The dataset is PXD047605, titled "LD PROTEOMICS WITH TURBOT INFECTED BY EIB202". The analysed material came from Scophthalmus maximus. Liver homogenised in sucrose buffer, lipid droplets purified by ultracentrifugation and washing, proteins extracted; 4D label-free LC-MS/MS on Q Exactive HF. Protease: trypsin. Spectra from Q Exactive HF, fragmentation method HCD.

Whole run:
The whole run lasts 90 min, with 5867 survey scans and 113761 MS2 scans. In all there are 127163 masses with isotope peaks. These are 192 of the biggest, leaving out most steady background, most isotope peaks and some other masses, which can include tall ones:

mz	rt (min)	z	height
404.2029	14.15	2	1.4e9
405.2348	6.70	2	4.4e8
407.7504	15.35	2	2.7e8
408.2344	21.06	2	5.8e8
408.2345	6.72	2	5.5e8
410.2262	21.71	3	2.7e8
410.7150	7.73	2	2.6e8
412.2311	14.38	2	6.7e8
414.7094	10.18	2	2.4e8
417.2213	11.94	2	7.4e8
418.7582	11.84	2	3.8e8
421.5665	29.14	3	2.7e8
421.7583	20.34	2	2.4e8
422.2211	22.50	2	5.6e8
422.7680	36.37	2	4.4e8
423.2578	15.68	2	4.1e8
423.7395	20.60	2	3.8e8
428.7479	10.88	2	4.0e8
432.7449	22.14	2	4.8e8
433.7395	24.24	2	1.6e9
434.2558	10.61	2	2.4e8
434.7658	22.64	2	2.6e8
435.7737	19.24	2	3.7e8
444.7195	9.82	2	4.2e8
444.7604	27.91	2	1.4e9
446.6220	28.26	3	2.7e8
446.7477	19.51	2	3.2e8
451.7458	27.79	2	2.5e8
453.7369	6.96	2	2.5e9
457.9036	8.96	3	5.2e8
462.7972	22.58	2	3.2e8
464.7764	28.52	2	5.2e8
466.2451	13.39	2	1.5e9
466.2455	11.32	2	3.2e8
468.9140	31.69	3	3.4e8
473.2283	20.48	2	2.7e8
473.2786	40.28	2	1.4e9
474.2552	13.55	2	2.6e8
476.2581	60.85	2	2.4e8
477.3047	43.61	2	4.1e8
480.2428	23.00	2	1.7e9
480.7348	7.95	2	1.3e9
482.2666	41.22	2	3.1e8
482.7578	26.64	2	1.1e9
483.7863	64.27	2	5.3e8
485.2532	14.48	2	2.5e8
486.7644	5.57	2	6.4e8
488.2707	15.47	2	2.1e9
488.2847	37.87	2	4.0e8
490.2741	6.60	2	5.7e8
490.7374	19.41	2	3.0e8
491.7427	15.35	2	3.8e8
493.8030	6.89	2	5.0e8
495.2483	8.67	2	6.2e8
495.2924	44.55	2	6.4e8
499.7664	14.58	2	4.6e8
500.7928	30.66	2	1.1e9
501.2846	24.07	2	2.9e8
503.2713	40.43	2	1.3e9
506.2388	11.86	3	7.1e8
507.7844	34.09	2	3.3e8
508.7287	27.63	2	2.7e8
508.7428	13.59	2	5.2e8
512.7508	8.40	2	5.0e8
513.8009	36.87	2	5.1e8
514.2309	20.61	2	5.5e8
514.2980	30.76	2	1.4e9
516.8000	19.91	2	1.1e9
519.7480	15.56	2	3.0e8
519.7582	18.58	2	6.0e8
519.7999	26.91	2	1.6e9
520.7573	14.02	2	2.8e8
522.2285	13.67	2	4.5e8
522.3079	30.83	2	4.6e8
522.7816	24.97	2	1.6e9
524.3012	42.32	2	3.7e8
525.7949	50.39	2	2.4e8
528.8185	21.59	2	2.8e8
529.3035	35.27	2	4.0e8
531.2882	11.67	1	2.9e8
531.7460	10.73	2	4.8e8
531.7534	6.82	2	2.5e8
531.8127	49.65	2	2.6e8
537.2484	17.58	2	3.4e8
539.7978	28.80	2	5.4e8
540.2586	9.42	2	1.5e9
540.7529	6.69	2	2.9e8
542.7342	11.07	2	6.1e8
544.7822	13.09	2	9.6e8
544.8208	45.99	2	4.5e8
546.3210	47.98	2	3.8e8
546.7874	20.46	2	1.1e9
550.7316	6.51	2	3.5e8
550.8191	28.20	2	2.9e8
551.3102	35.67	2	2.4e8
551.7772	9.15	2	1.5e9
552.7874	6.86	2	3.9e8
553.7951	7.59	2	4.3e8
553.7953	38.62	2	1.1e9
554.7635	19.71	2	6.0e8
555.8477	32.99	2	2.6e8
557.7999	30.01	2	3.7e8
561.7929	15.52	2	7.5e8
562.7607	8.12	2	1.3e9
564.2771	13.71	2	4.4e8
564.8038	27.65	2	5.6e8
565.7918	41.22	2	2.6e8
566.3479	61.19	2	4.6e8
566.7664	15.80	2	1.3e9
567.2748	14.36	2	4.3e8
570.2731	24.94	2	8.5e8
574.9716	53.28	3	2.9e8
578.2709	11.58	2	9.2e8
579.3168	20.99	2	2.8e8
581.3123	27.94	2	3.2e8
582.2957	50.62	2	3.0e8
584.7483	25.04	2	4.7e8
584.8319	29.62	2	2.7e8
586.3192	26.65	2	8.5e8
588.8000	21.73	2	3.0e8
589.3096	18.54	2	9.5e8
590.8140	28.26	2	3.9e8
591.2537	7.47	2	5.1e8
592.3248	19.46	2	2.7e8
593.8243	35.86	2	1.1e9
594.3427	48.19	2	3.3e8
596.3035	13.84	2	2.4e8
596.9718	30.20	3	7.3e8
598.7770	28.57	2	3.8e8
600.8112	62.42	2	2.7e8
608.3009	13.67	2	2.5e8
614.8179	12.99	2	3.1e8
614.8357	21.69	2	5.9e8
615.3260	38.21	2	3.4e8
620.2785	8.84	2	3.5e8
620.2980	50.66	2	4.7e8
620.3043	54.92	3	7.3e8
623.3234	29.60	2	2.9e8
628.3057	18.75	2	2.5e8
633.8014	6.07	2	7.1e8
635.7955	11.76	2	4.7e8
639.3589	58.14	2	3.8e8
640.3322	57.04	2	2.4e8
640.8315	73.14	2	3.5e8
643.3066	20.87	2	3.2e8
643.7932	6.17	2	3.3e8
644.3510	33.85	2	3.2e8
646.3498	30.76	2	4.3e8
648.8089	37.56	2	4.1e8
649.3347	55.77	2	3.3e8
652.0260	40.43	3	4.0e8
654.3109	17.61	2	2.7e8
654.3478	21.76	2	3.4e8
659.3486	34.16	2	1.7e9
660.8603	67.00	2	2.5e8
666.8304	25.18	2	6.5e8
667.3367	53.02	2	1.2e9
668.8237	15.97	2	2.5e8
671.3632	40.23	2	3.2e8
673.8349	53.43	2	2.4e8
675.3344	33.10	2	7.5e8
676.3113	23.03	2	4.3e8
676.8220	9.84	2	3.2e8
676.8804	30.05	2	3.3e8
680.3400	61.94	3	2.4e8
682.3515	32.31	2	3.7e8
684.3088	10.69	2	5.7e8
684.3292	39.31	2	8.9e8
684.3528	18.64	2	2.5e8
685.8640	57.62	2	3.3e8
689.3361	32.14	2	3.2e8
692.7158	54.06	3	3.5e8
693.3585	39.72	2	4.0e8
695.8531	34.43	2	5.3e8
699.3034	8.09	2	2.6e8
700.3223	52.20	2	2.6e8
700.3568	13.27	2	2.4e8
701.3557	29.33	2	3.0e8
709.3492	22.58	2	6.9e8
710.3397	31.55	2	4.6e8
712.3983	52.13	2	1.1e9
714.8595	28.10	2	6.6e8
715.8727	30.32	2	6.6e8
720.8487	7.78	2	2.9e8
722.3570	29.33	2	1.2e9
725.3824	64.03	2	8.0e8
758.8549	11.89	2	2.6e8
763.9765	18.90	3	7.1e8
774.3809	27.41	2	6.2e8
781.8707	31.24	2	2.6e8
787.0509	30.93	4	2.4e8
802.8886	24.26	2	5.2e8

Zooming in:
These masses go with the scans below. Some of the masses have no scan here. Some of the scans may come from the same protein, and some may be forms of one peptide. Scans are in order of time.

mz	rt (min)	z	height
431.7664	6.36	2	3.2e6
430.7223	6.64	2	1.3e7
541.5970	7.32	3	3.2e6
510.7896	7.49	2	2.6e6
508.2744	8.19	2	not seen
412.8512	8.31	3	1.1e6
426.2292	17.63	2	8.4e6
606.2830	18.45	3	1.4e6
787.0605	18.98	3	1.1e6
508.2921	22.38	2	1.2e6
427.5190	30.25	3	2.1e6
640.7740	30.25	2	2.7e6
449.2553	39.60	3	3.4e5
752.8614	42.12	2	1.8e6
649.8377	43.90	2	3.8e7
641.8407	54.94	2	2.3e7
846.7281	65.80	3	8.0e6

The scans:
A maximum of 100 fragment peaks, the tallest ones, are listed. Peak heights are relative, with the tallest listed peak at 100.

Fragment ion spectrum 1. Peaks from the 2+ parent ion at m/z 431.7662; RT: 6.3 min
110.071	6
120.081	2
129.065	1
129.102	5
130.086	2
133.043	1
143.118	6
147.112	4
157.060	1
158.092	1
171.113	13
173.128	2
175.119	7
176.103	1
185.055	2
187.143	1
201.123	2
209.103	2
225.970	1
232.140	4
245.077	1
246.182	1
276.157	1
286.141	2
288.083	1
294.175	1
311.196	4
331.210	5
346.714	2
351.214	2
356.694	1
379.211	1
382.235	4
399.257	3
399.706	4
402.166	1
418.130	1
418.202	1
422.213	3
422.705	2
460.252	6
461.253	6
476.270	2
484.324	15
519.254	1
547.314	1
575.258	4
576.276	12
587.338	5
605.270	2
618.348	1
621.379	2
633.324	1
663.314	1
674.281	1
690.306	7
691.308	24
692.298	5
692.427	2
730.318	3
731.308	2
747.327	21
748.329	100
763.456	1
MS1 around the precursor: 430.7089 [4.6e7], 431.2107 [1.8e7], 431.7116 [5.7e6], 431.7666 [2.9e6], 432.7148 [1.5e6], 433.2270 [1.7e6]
Peak identities: 175.119 -> y1, 484.324 -> y4, 621.379 -> y5, 311.196 -> y5++, 692.427 -> y6, 346.714 -> y6++, 763.456 -> y7, 382.235 -> y7++, 171.113 -> b2, 379.211 -> b4, 476.270 -> b5, 158.092 -> y1-NH3, 143.118 -> a2, 351.214 -> a4, 110.071 -> imm(H)
Top candidate: VAAHPVLR - 99%
Probable co-eluting peptide: IGDDEVGR/2 at m/z 430.71, with 232.140 -> y2, 286.141 -> b3, 331.210 -> y3, 460.252 -> y4, 690.306 -> y6, 747.327 -> y7

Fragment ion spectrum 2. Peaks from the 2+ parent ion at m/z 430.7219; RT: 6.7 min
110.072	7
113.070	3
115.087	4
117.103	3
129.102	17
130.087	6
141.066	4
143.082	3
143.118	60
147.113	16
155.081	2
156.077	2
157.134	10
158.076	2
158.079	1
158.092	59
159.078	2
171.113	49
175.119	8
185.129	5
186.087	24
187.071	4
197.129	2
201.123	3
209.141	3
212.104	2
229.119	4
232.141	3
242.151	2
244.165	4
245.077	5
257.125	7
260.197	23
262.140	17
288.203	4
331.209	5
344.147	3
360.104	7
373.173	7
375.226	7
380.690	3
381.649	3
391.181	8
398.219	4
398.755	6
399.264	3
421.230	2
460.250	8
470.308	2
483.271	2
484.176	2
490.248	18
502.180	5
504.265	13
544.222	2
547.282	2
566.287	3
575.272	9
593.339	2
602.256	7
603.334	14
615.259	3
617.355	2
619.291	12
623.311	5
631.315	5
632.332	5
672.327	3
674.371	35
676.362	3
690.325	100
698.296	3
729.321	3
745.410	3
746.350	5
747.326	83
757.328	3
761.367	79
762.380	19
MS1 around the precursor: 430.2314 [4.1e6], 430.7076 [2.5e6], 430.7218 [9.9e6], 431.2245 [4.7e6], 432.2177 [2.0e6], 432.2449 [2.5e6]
Peak identities: 147.113 -> y1, 260.197 -> y2, 375.226 -> y3, 504.265 -> y4, 619.291 -> y5, 690.325 -> y6, 761.367 -> y7, 171.113 -> b2, 242.151 -> b3, 129.102 -> y1-H2O, 130.087 -> y1-NH3, 672.327 -> y6-H2O, 143.118 -> a2, 115.087 -> internal AA-CO, 143.082 -> internal AA, 159.078 -> internal AD-CO, 187.071 -> internal AD, 201.123 -> internal DL-CO, 229.119 -> internal DL, 245.077 -> internal DE, 360.104 -> internal DED
Top candidate: VAADEDLK - 99%

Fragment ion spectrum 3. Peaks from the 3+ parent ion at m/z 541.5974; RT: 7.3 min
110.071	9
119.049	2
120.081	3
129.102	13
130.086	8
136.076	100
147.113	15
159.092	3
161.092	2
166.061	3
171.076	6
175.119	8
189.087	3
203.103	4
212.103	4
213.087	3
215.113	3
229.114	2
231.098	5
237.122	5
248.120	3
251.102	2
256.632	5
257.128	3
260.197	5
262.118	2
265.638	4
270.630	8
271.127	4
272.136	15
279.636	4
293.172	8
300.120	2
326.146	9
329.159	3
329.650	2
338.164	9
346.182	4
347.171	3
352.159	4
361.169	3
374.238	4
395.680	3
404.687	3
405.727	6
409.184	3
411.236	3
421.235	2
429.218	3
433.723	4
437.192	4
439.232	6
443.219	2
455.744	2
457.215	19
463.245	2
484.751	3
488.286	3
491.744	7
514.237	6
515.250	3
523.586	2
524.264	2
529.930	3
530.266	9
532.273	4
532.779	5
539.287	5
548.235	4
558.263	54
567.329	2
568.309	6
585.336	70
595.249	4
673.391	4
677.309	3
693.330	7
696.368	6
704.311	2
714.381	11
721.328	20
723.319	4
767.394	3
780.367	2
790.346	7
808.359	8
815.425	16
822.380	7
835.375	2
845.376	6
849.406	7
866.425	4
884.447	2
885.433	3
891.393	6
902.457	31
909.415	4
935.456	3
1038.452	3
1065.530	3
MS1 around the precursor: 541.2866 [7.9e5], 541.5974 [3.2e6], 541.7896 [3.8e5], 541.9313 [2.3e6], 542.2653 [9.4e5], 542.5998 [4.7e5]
Peak identities: 147.113 -> y1, 260.197 -> y2, 374.238 -> y3, 488.286 -> y4, 585.336 -> y5, 293.172 -> y5++, 714.381 -> y6, 815.425 -> y7, 902.457 -> y8, 1065.530 -> y9, 272.136 -> b2, 329.159 -> b3, 457.215 -> b4, 229.114 -> b4++, 558.263 -> b5, 279.636 -> b5++, 721.328 -> b6, 361.169 -> b6++, 808.359 -> b7, 404.687 -> b7++, 909.415 -> b8, 1038.452 -> b9, 129.102 -> y1-H2O, 130.086 -> y1-NH3, 568.309 -> y5-NH3, 696.368 -> y6-H2O, 884.447 -> y8-H2O, 885.433 -> y8-NH3, 443.219 -> y8-NH3++, 524.264 -> y9-H2O++, 270.630 -> b5-H2O++, 271.127 -> b5-NH3++, 704.311 -> b6-NH3, 352.159 -> b6-H2O++, 790.346 -> b7-H2O, 395.680 -> b7-H2O++, 891.393 -> b8-H2O, 530.266 -> a5, 693.330 -> a6, 780.367 -> a7, 161.092 -> internal ST-CO, 171.076 -> internal ST-H2O, 189.087 -> internal ST, 203.103 -> internal TE-CO, 212.103 -> internal PN, 213.087 -> internal TE-H2O, 231.098 -> internal TE, 251.102 -> internal YS, 326.146 -> internal PNN, 439.232 -> internal PNNL, 136.076 -> imm(Y)
Top candidate: RN(+0.98)GQTYSTEPNNLK - 99%

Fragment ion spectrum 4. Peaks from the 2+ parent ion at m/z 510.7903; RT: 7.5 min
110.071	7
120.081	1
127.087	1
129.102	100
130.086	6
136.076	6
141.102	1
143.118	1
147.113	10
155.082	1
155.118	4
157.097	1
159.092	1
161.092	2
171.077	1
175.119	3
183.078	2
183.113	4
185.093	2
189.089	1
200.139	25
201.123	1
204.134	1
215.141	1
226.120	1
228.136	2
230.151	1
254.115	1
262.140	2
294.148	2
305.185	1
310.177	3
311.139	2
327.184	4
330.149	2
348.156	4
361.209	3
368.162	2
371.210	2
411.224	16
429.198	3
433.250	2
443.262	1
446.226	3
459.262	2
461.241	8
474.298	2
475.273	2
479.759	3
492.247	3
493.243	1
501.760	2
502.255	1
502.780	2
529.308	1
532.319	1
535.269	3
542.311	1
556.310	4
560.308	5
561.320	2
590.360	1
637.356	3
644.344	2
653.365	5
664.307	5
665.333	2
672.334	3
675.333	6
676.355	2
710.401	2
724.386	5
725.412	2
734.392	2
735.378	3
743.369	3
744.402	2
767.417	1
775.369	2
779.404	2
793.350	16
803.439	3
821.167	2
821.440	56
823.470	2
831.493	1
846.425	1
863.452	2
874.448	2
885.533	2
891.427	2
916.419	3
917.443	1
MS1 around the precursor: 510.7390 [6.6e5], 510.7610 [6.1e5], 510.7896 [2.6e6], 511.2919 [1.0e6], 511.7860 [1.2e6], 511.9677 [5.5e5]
Peak identities: 147.113 -> y1, 262.140 -> y2, 361.209 -> y3, 637.356 -> y5, 724.386 -> y6, 821.440 -> y7, 411.224 -> y7++, 475.273 -> y8++, 200.139 -> b2, 129.102 -> y1-H2O, 130.086 -> y1-NH3, 310.177 -> y5-H2O++, 183.113 -> b2-NH3, 348.156 -> internal PSY, 461.241 -> internal PSYL, 560.308 -> internal PSYLV, 675.333 -> internal PSYLVD, 136.076 -> imm(Y)
Top candidate: AKPSYLVDK - 99%

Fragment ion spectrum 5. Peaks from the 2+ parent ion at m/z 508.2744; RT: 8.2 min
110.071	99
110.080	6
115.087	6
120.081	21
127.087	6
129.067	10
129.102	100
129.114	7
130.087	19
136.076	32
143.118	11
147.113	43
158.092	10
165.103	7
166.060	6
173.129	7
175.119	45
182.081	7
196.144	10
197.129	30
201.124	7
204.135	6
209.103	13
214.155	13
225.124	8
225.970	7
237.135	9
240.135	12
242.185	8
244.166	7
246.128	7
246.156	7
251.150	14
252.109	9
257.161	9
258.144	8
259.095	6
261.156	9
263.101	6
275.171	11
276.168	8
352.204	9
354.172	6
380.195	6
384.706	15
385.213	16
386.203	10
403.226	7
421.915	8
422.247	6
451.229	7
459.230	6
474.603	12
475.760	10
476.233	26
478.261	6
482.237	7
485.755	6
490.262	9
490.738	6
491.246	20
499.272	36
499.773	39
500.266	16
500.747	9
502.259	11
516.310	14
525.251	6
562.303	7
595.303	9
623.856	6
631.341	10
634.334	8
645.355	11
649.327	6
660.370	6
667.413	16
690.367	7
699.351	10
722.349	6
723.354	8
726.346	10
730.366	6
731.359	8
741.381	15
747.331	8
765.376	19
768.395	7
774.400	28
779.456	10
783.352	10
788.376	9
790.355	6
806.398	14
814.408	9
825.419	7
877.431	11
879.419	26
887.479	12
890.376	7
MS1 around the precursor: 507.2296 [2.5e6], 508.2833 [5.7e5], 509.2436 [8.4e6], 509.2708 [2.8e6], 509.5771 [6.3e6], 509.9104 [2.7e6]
Peak identities: 147.113 -> y1, 275.171 -> y2, 403.226 -> y3, 516.310 -> y4, 645.355 -> y5, 774.400 -> y6, 887.479 -> y7, 741.381 -> b6, 129.102 -> y1-H2O, 130.087 -> y1-NH3, 257.161 -> y2-H2O, 258.144 -> y2-NH3, 386.203 -> y3-NH3, 225.124 -> b2-NH3, 354.172 -> b3-NH3, 595.303 -> b5-H2O, 723.354 -> b6-H2O, 214.155 -> a2, 499.272 -> p-H2O++, 499.773 -> p-H2O++ 13C
Top candidate: QIEELQQK - 99%

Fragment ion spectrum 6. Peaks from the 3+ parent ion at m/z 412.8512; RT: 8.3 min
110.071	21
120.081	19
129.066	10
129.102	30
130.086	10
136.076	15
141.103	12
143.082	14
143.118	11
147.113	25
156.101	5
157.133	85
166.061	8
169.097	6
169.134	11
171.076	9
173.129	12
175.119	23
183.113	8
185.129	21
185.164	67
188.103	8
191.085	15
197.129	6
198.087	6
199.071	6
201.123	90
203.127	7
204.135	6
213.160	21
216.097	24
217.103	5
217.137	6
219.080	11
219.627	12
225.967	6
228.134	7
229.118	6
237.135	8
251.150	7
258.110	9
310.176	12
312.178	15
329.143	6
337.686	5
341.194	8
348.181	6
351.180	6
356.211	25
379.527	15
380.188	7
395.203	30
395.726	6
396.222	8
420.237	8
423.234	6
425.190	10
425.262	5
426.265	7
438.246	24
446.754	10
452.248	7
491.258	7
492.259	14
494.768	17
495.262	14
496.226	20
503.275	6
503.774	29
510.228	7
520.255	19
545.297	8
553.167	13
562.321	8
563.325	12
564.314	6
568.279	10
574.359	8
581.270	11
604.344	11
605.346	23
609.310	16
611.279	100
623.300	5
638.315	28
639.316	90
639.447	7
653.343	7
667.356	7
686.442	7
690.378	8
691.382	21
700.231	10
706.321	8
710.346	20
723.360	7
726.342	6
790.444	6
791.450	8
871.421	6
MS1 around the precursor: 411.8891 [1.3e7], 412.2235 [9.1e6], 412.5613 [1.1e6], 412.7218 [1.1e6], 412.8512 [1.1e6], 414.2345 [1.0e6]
Peak identities: 147.113 -> y1, 204.135 -> y2, 341.194 -> y3, 438.246 -> y4, 219.627 -> y4++, 553.167 -> b4, 700.231 -> b5, 129.102 -> y1-H2O, 130.086 -> y1-NH3, 420.237 -> y4-H2O, 667.356 -> y6-NH3, 110.071 -> imm(H), 120.081 -> imm(F)
Top candidate: M(+15.99)M(+15.99)EEFVPHGK - 90%

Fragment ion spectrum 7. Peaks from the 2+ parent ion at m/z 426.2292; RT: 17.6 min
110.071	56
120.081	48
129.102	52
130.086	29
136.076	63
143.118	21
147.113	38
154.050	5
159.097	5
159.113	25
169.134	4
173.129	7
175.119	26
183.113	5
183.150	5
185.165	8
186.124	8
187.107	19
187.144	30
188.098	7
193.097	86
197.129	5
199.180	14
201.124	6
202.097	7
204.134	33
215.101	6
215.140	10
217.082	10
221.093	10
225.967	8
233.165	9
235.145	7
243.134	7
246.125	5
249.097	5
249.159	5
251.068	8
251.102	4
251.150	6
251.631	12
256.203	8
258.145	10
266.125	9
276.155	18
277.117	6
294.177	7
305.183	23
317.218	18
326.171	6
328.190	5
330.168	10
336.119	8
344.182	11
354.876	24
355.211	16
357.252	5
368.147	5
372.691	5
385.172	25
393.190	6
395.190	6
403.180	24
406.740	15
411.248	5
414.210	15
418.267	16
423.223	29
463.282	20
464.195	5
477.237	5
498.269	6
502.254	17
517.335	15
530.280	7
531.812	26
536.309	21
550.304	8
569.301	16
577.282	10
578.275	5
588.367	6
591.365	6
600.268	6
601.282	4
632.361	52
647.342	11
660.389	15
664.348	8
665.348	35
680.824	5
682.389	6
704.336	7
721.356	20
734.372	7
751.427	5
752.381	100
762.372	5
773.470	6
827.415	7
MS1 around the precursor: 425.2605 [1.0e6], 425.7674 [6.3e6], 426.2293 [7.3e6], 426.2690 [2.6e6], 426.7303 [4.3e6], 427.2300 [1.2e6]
Peak identities: 147.113 -> y1, 276.155 -> y2, 423.223 -> y3, 536.309 -> y4, 665.348 -> y5, 752.381 -> y6, 187.107 -> b2, 129.102 -> y1-H2O, 130.086 -> y1-NH3, 258.145 -> y2-H2O, 647.342 -> y5-H2O, 734.372 -> y6-H2O, 159.113 -> a2, 330.168 -> internal SEL, 477.237 -> internal SELF, 120.081 -> imm(F)
Top candidate: VSELFEK - 99%
Probable co-eluting peptide: HQHVIETLIGK/3 at m/z 425.58, with 204.134 -> y2, 266.125 -> b2, 317.218 -> y3, 403.180 -> b3, 502.254 -> b4, 660.389 -> y6, 773.470 -> y7

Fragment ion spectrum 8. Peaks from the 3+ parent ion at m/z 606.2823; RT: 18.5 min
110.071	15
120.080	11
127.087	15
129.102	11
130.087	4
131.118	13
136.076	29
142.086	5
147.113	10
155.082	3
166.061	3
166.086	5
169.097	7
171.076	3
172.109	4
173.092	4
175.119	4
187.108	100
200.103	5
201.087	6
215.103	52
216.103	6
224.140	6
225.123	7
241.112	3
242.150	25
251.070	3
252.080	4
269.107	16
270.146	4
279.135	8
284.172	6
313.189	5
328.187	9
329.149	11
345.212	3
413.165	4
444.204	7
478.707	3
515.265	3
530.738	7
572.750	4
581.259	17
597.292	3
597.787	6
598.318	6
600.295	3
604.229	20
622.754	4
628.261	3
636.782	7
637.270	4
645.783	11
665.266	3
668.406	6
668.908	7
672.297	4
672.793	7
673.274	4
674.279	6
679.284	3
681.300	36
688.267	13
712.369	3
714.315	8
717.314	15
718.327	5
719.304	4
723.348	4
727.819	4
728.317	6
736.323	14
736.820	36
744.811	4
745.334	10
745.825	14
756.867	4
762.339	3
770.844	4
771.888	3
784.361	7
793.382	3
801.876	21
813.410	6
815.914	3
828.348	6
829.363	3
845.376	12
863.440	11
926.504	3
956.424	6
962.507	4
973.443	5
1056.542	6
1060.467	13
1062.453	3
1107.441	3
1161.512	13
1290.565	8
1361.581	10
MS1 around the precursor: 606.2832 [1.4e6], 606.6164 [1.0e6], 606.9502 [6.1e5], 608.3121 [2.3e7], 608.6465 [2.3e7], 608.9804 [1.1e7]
Peak identities: 147.113 -> y1, 284.172 -> y2, 444.204 -> y3, 604.229 -> y4, 717.314 -> y5, 845.376 -> y6, 973.443 -> y7, 1060.467 -> y8, 530.738 -> y8++, 1161.512 -> y9, 581.259 -> y9++, 1290.565 -> y10, 645.783 -> y10++, 1361.581 -> y11, 681.300 -> y11++, 745.334 -> y12++, 801.876 -> y13++, 215.103 -> b2, 328.187 -> b3, 129.102 -> y1-H2O, 130.087 -> y1-NH3, 828.348 -> y6-NH3, 956.424 -> y7-NH3, 478.707 -> y7-NH3++, 572.750 -> y9-NH3++, 636.782 -> y10-H2O++, 637.270 -> y10-NH3++, 672.297 -> y11-H2O++, 672.793 -> y11-NH3++, 736.323 -> y12-H2O++, 736.820 -> y12-NH3++, 187.108 -> a2, 172.109 -> internal QA-CO, 173.092 -> internal AE-CO, 200.103 -> internal QA, 201.087 -> internal AE, 242.150 -> internal LQ, 313.189 -> internal LQA, 329.149 -> internal QAE, 110.071 -> imm(H), 216.103 -> b2 13C
Top candidate: DVLQAETSQQLC(+57.02)C(+57.02)HK - 99%

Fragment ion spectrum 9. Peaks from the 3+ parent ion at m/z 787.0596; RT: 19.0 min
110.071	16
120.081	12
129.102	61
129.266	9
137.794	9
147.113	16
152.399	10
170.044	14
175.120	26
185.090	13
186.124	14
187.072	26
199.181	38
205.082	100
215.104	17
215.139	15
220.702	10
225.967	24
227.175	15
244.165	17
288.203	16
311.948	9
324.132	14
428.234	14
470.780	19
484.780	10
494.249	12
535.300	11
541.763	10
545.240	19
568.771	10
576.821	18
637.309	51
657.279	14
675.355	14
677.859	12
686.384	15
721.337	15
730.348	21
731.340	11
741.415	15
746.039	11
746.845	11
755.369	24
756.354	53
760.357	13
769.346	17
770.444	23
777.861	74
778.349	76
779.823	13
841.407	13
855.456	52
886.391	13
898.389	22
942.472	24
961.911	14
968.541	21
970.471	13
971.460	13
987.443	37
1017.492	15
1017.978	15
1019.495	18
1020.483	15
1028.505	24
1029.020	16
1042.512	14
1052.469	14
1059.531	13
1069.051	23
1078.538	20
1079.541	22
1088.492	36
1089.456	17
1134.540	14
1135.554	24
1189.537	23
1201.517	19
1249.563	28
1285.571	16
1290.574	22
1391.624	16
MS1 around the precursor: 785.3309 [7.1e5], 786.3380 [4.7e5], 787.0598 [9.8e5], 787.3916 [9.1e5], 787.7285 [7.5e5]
Peak identities: no assignments
Top candidate: unidentified

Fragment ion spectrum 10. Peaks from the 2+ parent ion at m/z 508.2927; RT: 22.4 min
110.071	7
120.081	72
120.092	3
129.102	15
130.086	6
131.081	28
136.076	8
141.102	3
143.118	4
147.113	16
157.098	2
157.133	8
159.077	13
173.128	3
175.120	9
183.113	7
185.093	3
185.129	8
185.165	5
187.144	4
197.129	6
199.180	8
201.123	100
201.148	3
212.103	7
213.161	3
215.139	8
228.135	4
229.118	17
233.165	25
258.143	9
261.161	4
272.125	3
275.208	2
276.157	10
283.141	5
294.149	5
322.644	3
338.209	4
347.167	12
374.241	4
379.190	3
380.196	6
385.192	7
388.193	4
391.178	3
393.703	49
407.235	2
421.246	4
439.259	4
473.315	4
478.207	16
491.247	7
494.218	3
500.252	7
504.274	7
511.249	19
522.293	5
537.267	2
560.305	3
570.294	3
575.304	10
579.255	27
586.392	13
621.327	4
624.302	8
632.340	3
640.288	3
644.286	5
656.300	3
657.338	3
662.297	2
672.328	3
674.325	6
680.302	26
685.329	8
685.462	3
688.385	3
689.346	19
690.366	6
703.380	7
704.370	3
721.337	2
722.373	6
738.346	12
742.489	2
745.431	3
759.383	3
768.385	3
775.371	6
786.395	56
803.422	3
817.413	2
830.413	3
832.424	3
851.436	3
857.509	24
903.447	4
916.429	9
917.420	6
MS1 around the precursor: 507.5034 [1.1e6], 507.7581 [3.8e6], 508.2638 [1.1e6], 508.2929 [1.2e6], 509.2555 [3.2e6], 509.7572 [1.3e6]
Peak identities: 147.113 -> y1, 374.241 -> y4, 586.392 -> y6, 685.462 -> y7, 742.489 -> y8, 857.509 -> y9, 159.077 -> b2, 129.102 -> y1-H2O, 130.086 -> y1-NH3, 131.081 -> a2
Top candidate: SADGVLVAGVK - 90%

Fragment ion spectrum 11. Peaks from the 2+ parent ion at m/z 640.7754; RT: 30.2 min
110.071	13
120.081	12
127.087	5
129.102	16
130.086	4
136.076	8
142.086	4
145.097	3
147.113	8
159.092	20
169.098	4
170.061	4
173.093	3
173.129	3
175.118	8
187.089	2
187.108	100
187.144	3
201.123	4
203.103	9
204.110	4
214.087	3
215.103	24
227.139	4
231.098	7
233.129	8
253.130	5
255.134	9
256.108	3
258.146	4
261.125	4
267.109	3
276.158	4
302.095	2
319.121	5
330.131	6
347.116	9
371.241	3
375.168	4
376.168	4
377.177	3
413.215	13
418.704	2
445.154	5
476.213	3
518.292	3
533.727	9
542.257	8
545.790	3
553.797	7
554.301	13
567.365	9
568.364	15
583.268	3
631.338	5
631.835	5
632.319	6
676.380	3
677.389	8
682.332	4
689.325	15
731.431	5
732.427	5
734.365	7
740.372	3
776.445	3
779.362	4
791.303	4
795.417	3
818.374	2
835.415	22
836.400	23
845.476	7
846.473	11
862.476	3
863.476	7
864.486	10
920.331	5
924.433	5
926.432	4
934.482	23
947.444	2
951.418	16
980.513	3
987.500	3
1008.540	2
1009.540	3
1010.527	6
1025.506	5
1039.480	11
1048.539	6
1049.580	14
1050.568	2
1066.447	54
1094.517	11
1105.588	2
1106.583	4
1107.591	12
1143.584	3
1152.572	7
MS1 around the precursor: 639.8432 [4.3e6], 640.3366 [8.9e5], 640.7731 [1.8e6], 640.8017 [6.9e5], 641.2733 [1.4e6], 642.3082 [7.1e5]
Peak identities: 147.113 -> y1, 276.158 -> y2, 413.215 -> y3, 542.257 -> y4, 689.325 -> y5, 836.400 -> y6, 418.704 -> y6++, 951.418 -> y7, 476.213 -> y7++, 1066.447 -> y8, 533.727 -> y8++, 583.268 -> y9++, 215.103 -> b2, 330.131 -> b3, 445.154 -> b4, 129.102 -> y1-H2O, 130.086 -> y1-NH3, 258.146 -> y2-H2O, 818.374 -> y6-H2O, 187.108 -> a2, 267.109 -> internal EH, 110.071 -> imm(H), 120.081 -> imm(F)
Top candidate: DVDDFFEHEK - 99%
Probable co-eluting peptide: WC(+57.02)VTSETELR/2 at m/z 640.80, with 175.118 -> y1, 347.116 -> b2, 518.292 -> y4, 734.365 -> y6, 835.415 -> y7, 934.482 -> y8, 1094.517 -> y9

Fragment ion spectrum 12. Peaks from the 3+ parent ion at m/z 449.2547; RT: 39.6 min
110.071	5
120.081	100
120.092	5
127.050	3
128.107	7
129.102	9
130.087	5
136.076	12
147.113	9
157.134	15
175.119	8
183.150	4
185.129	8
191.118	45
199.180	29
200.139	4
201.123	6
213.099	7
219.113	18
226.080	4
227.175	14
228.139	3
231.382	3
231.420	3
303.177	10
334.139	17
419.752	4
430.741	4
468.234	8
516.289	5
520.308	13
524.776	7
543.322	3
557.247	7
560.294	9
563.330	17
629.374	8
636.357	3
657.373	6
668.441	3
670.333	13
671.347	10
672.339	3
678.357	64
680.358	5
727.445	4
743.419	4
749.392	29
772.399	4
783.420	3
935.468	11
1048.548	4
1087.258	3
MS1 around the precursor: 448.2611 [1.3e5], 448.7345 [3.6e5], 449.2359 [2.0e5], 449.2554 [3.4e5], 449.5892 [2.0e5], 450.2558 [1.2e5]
Peak identities: 147.113 -> y1, 520.308 -> y4, 657.373 -> y5, 772.399 -> y6, 935.468 -> y7, 468.234 -> y7++, 1048.548 -> y8, 524.776 -> y8++, 560.294 -> y9++, 227.175 -> b2, 129.102 -> y1-H2O, 130.087 -> y1-NH3, 199.180 -> a2, 110.071 -> imm(H), 136.076 -> imm(Y)
Top candidate: LLALYDHPLYK - 99%

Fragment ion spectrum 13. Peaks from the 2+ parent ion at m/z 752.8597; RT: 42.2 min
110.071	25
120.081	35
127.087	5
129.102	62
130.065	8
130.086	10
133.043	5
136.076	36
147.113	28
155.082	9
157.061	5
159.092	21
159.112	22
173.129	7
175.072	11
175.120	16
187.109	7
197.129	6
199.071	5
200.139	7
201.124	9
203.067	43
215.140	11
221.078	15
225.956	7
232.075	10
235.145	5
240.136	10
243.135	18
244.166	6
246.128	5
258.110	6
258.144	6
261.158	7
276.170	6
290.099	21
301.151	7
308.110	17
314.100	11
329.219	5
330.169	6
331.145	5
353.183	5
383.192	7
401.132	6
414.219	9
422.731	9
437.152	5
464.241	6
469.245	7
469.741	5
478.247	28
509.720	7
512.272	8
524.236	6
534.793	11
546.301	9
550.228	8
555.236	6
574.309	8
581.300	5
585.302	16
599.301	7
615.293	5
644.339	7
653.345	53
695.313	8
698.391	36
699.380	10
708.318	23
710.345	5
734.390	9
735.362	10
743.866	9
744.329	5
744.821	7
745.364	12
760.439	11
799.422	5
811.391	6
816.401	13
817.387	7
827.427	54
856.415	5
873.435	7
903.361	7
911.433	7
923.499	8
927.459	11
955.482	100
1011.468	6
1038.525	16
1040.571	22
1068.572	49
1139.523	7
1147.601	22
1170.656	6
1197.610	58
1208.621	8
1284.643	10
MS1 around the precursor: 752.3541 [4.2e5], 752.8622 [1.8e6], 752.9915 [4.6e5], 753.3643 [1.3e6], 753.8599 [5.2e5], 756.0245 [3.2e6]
Peak identities: 221.078 -> y2, 308.110 -> y3, 437.152 -> y4, 550.228 -> y5, 585.302 -> b5, 698.391 -> b6, 827.427 -> b7, 414.219 -> b7++, 955.482 -> b8, 478.247 -> b8++, 1068.572 -> b9, 534.793 -> b9++, 1197.610 -> b10, 599.301 -> b10++, 1284.643 -> b11, 203.067 -> y2-H2O, 290.099 -> y3-H2O, 469.245 -> b8-H2O++, 469.741 -> b8-NH3++, 1040.571 -> a9, 743.866 -> p-H2O++, 330.169 -> internal LES
Top candidate: ALRDEIEQLESDS - 99%

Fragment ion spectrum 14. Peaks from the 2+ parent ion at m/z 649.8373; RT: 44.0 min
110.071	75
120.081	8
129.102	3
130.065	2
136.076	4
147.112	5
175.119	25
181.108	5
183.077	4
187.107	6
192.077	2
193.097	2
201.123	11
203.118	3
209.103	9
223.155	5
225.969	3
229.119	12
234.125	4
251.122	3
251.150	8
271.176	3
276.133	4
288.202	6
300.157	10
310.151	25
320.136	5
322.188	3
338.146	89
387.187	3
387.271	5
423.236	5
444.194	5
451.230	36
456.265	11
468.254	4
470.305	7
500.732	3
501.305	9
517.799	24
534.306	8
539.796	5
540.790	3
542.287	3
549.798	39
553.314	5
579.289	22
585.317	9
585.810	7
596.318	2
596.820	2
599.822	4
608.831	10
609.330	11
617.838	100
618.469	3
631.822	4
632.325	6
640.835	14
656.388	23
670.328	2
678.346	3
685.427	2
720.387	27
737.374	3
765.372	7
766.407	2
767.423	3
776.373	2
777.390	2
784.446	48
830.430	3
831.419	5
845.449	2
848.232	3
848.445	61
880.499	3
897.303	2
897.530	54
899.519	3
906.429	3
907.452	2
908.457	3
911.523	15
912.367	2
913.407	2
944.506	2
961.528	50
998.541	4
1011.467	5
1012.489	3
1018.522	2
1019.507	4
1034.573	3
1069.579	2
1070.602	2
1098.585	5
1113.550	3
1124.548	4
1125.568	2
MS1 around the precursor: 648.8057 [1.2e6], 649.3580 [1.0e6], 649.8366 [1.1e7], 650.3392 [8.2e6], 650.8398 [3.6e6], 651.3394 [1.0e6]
Peak identities: 175.119 -> y1, 288.202 -> y2, 387.271 -> y3, 534.306 -> y4, 720.387 -> y5, 848.445 -> y6, 961.528 -> y7, 1098.585 -> y8, 549.798 -> y8++, 585.317 -> y9++, 338.146 -> b3, 451.230 -> b4, 579.289 -> b5, 765.372 -> b6, 1011.467 -> b8, 1124.548 -> b9, 271.176 -> y2-NH3, 470.305 -> y4-CH4SO, 656.388 -> y5-CH4SO, 784.446 -> y6-CH4SO, 831.419 -> y6-NH3, 897.530 -> y7-CH4SO, 944.506 -> y7-NH3, 517.799 -> y8-CH4SO++, 553.314 -> y9-CH4SO++, 183.077 -> b2-H2O, 320.136 -> b3-H2O, 310.151 -> a3, 423.236 -> a4, 737.374 -> a6, 617.838 -> p-CH4SO++, 640.835 -> p-H2O++, 181.108 -> internal AH-CO, 209.103 -> internal AH, 223.155 -> internal HL-CO, 251.150 -> internal HL, 322.188 -> internal AHL, 110.071 -> imm(H)
Top candidate: (+42.01)-SAHLQWM(+15.99)VIR - 99%

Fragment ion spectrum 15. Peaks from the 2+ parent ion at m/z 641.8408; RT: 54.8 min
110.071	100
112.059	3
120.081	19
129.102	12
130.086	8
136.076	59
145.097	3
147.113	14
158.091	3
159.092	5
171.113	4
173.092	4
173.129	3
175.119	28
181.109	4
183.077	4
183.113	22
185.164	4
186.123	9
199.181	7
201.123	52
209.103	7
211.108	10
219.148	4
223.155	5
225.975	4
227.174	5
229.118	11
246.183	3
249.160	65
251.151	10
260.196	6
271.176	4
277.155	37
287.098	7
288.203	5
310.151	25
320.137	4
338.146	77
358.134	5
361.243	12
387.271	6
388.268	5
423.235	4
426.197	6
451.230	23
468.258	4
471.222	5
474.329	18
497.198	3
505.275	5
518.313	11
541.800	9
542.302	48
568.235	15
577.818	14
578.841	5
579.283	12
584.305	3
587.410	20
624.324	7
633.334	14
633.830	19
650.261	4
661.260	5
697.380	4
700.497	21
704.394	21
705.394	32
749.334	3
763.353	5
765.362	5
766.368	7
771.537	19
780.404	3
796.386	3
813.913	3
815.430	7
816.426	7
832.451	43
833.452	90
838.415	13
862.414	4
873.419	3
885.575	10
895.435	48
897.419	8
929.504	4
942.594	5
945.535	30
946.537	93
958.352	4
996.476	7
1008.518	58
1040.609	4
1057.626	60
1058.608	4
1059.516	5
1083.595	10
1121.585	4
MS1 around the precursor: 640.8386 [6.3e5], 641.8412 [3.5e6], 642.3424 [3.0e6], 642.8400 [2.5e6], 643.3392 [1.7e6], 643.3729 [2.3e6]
Compared with scan 14, this peptide measures about 15.99 Da lighter. Shared peaks include scan 14's b3, b4, b5, b6, y1, y2 and y3. Shifted by that mass, divided by the ion's charge: that scan's y4 to 518.313, y5 to 704.394, y6 to 832.451, y7 to 945.535, y8++ to 541.800.
Peak identities: 175.119 -> y1, 288.203 -> y2, 387.271 -> y3, 518.313 -> y4, 704.394 -> y5, 832.451 -> y6, 945.535 -> y7, 541.800 -> y8++, 338.146 -> b3, 451.230 -> b4, 579.283 -> b5, 765.362 -> b6, 158.091 -> y1-NH3, 271.176 -> y2-NH3, 815.430 -> y6-NH3, 183.077 -> b2-H2O, 320.137 -> b3-H2O, 173.092 -> a2, 310.151 -> a3, 423.235 -> a4, 110.071 -> imm(H), 159.092 -> imm(W), 816.426 -> y6-NH3 13C
Top candidate: (+42.01)-SAHLQWMVIR - 99%

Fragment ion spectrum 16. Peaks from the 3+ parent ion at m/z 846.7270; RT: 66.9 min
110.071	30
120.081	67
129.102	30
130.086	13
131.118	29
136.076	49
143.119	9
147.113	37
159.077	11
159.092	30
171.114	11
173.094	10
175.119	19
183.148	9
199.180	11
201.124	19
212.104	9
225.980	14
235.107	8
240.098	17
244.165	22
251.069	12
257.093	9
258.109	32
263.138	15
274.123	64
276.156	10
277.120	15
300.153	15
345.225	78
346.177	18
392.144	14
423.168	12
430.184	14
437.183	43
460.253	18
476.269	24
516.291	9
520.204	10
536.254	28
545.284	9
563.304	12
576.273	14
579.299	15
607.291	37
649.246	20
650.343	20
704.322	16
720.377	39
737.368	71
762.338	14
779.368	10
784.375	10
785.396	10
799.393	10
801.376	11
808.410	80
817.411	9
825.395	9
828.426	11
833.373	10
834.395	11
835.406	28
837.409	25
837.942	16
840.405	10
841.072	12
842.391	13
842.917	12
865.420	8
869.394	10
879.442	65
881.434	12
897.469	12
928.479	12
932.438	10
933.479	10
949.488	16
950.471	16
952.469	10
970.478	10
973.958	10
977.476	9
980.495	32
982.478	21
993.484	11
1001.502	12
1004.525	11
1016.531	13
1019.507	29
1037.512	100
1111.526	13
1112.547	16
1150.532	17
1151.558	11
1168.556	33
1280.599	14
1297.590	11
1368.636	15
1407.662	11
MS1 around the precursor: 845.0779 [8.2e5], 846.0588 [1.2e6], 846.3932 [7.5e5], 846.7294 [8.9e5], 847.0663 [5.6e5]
Peak identities: no assignments
Top candidate: none found

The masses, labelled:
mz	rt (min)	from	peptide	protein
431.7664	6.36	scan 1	VAAHPVLR	Sorting nexin (A0A2U9CQ94)
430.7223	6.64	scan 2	VAADEDLK	Sorting nexin (A0A2U9CQ94)
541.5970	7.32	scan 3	RN(+0.98)GQTYSTEPNNLK	rpl28
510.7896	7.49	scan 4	AKPSYLVDK	NCKAP1
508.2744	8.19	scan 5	QIEELQQK	pym1
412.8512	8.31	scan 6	M(+15.99)M(+15.99)EEFVPHGK	NCKAP1
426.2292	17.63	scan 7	VSELFEK	Sorting nexin (A0A2U9CQ94)
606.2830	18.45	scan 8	DVLQAETSQQLC(+57.02)C(+57.02)HK	Sorting nexin (A0A2U9CQ94)
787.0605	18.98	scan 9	unlabelled	-
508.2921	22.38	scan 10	SADGVLVAGVK	Sorting nexin (A0A2U9CQ94)
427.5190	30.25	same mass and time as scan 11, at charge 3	DVDDFFEHEK	Sorting nexin (A0A2U9CQ94)
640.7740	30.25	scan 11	DVDDFFEHEK	Sorting nexin (A0A2U9CQ94)
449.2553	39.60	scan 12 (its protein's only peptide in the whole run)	LLALYDHPLYK	Putative extracellular serine/threonine protein kinase FAM20C-like (A0A2U9CNA4) (rests on one peptide)
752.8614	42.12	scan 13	ALRDEIEQLESDS	pym1
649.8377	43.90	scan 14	(+42.01)-SAHLQWM(+15.99)VIR	rpl28
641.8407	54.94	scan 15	(+42.01)-SAHLQWMVIR	rpl28
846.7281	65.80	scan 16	unlabelled	-

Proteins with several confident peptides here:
- Scans 1, 2, 7, 8, 10 and 11: 6 peptides of Sorting nexin (SMAX5B_001059, A0A2U9CQ94). These scans cover residues 171-178, 214-234, 290-296, 304-311 and 356-370 of its 426 residues.
- Scans 3, 14 and 15: 2 peptides of Large ribosomal subunit protein eL28 (rpl28, A0A2U9CIA2). These scans cover residues 2-11 and 20-33 of its 137 residues.
- Scans 4 and 6: 2 peptides of Nck-associated protein 1 (NCKAP1, A0A8D3CRR6). These scans cover residues 49-57 and 198-207 of its 1134 residues.
- Scans 5 and 13: 2 peptides of WIBG Mago-binding domain-containing protein (pym1, A0A8D3BSV4). These scans cover residues 165-172 and 194-206 of its 206 residues.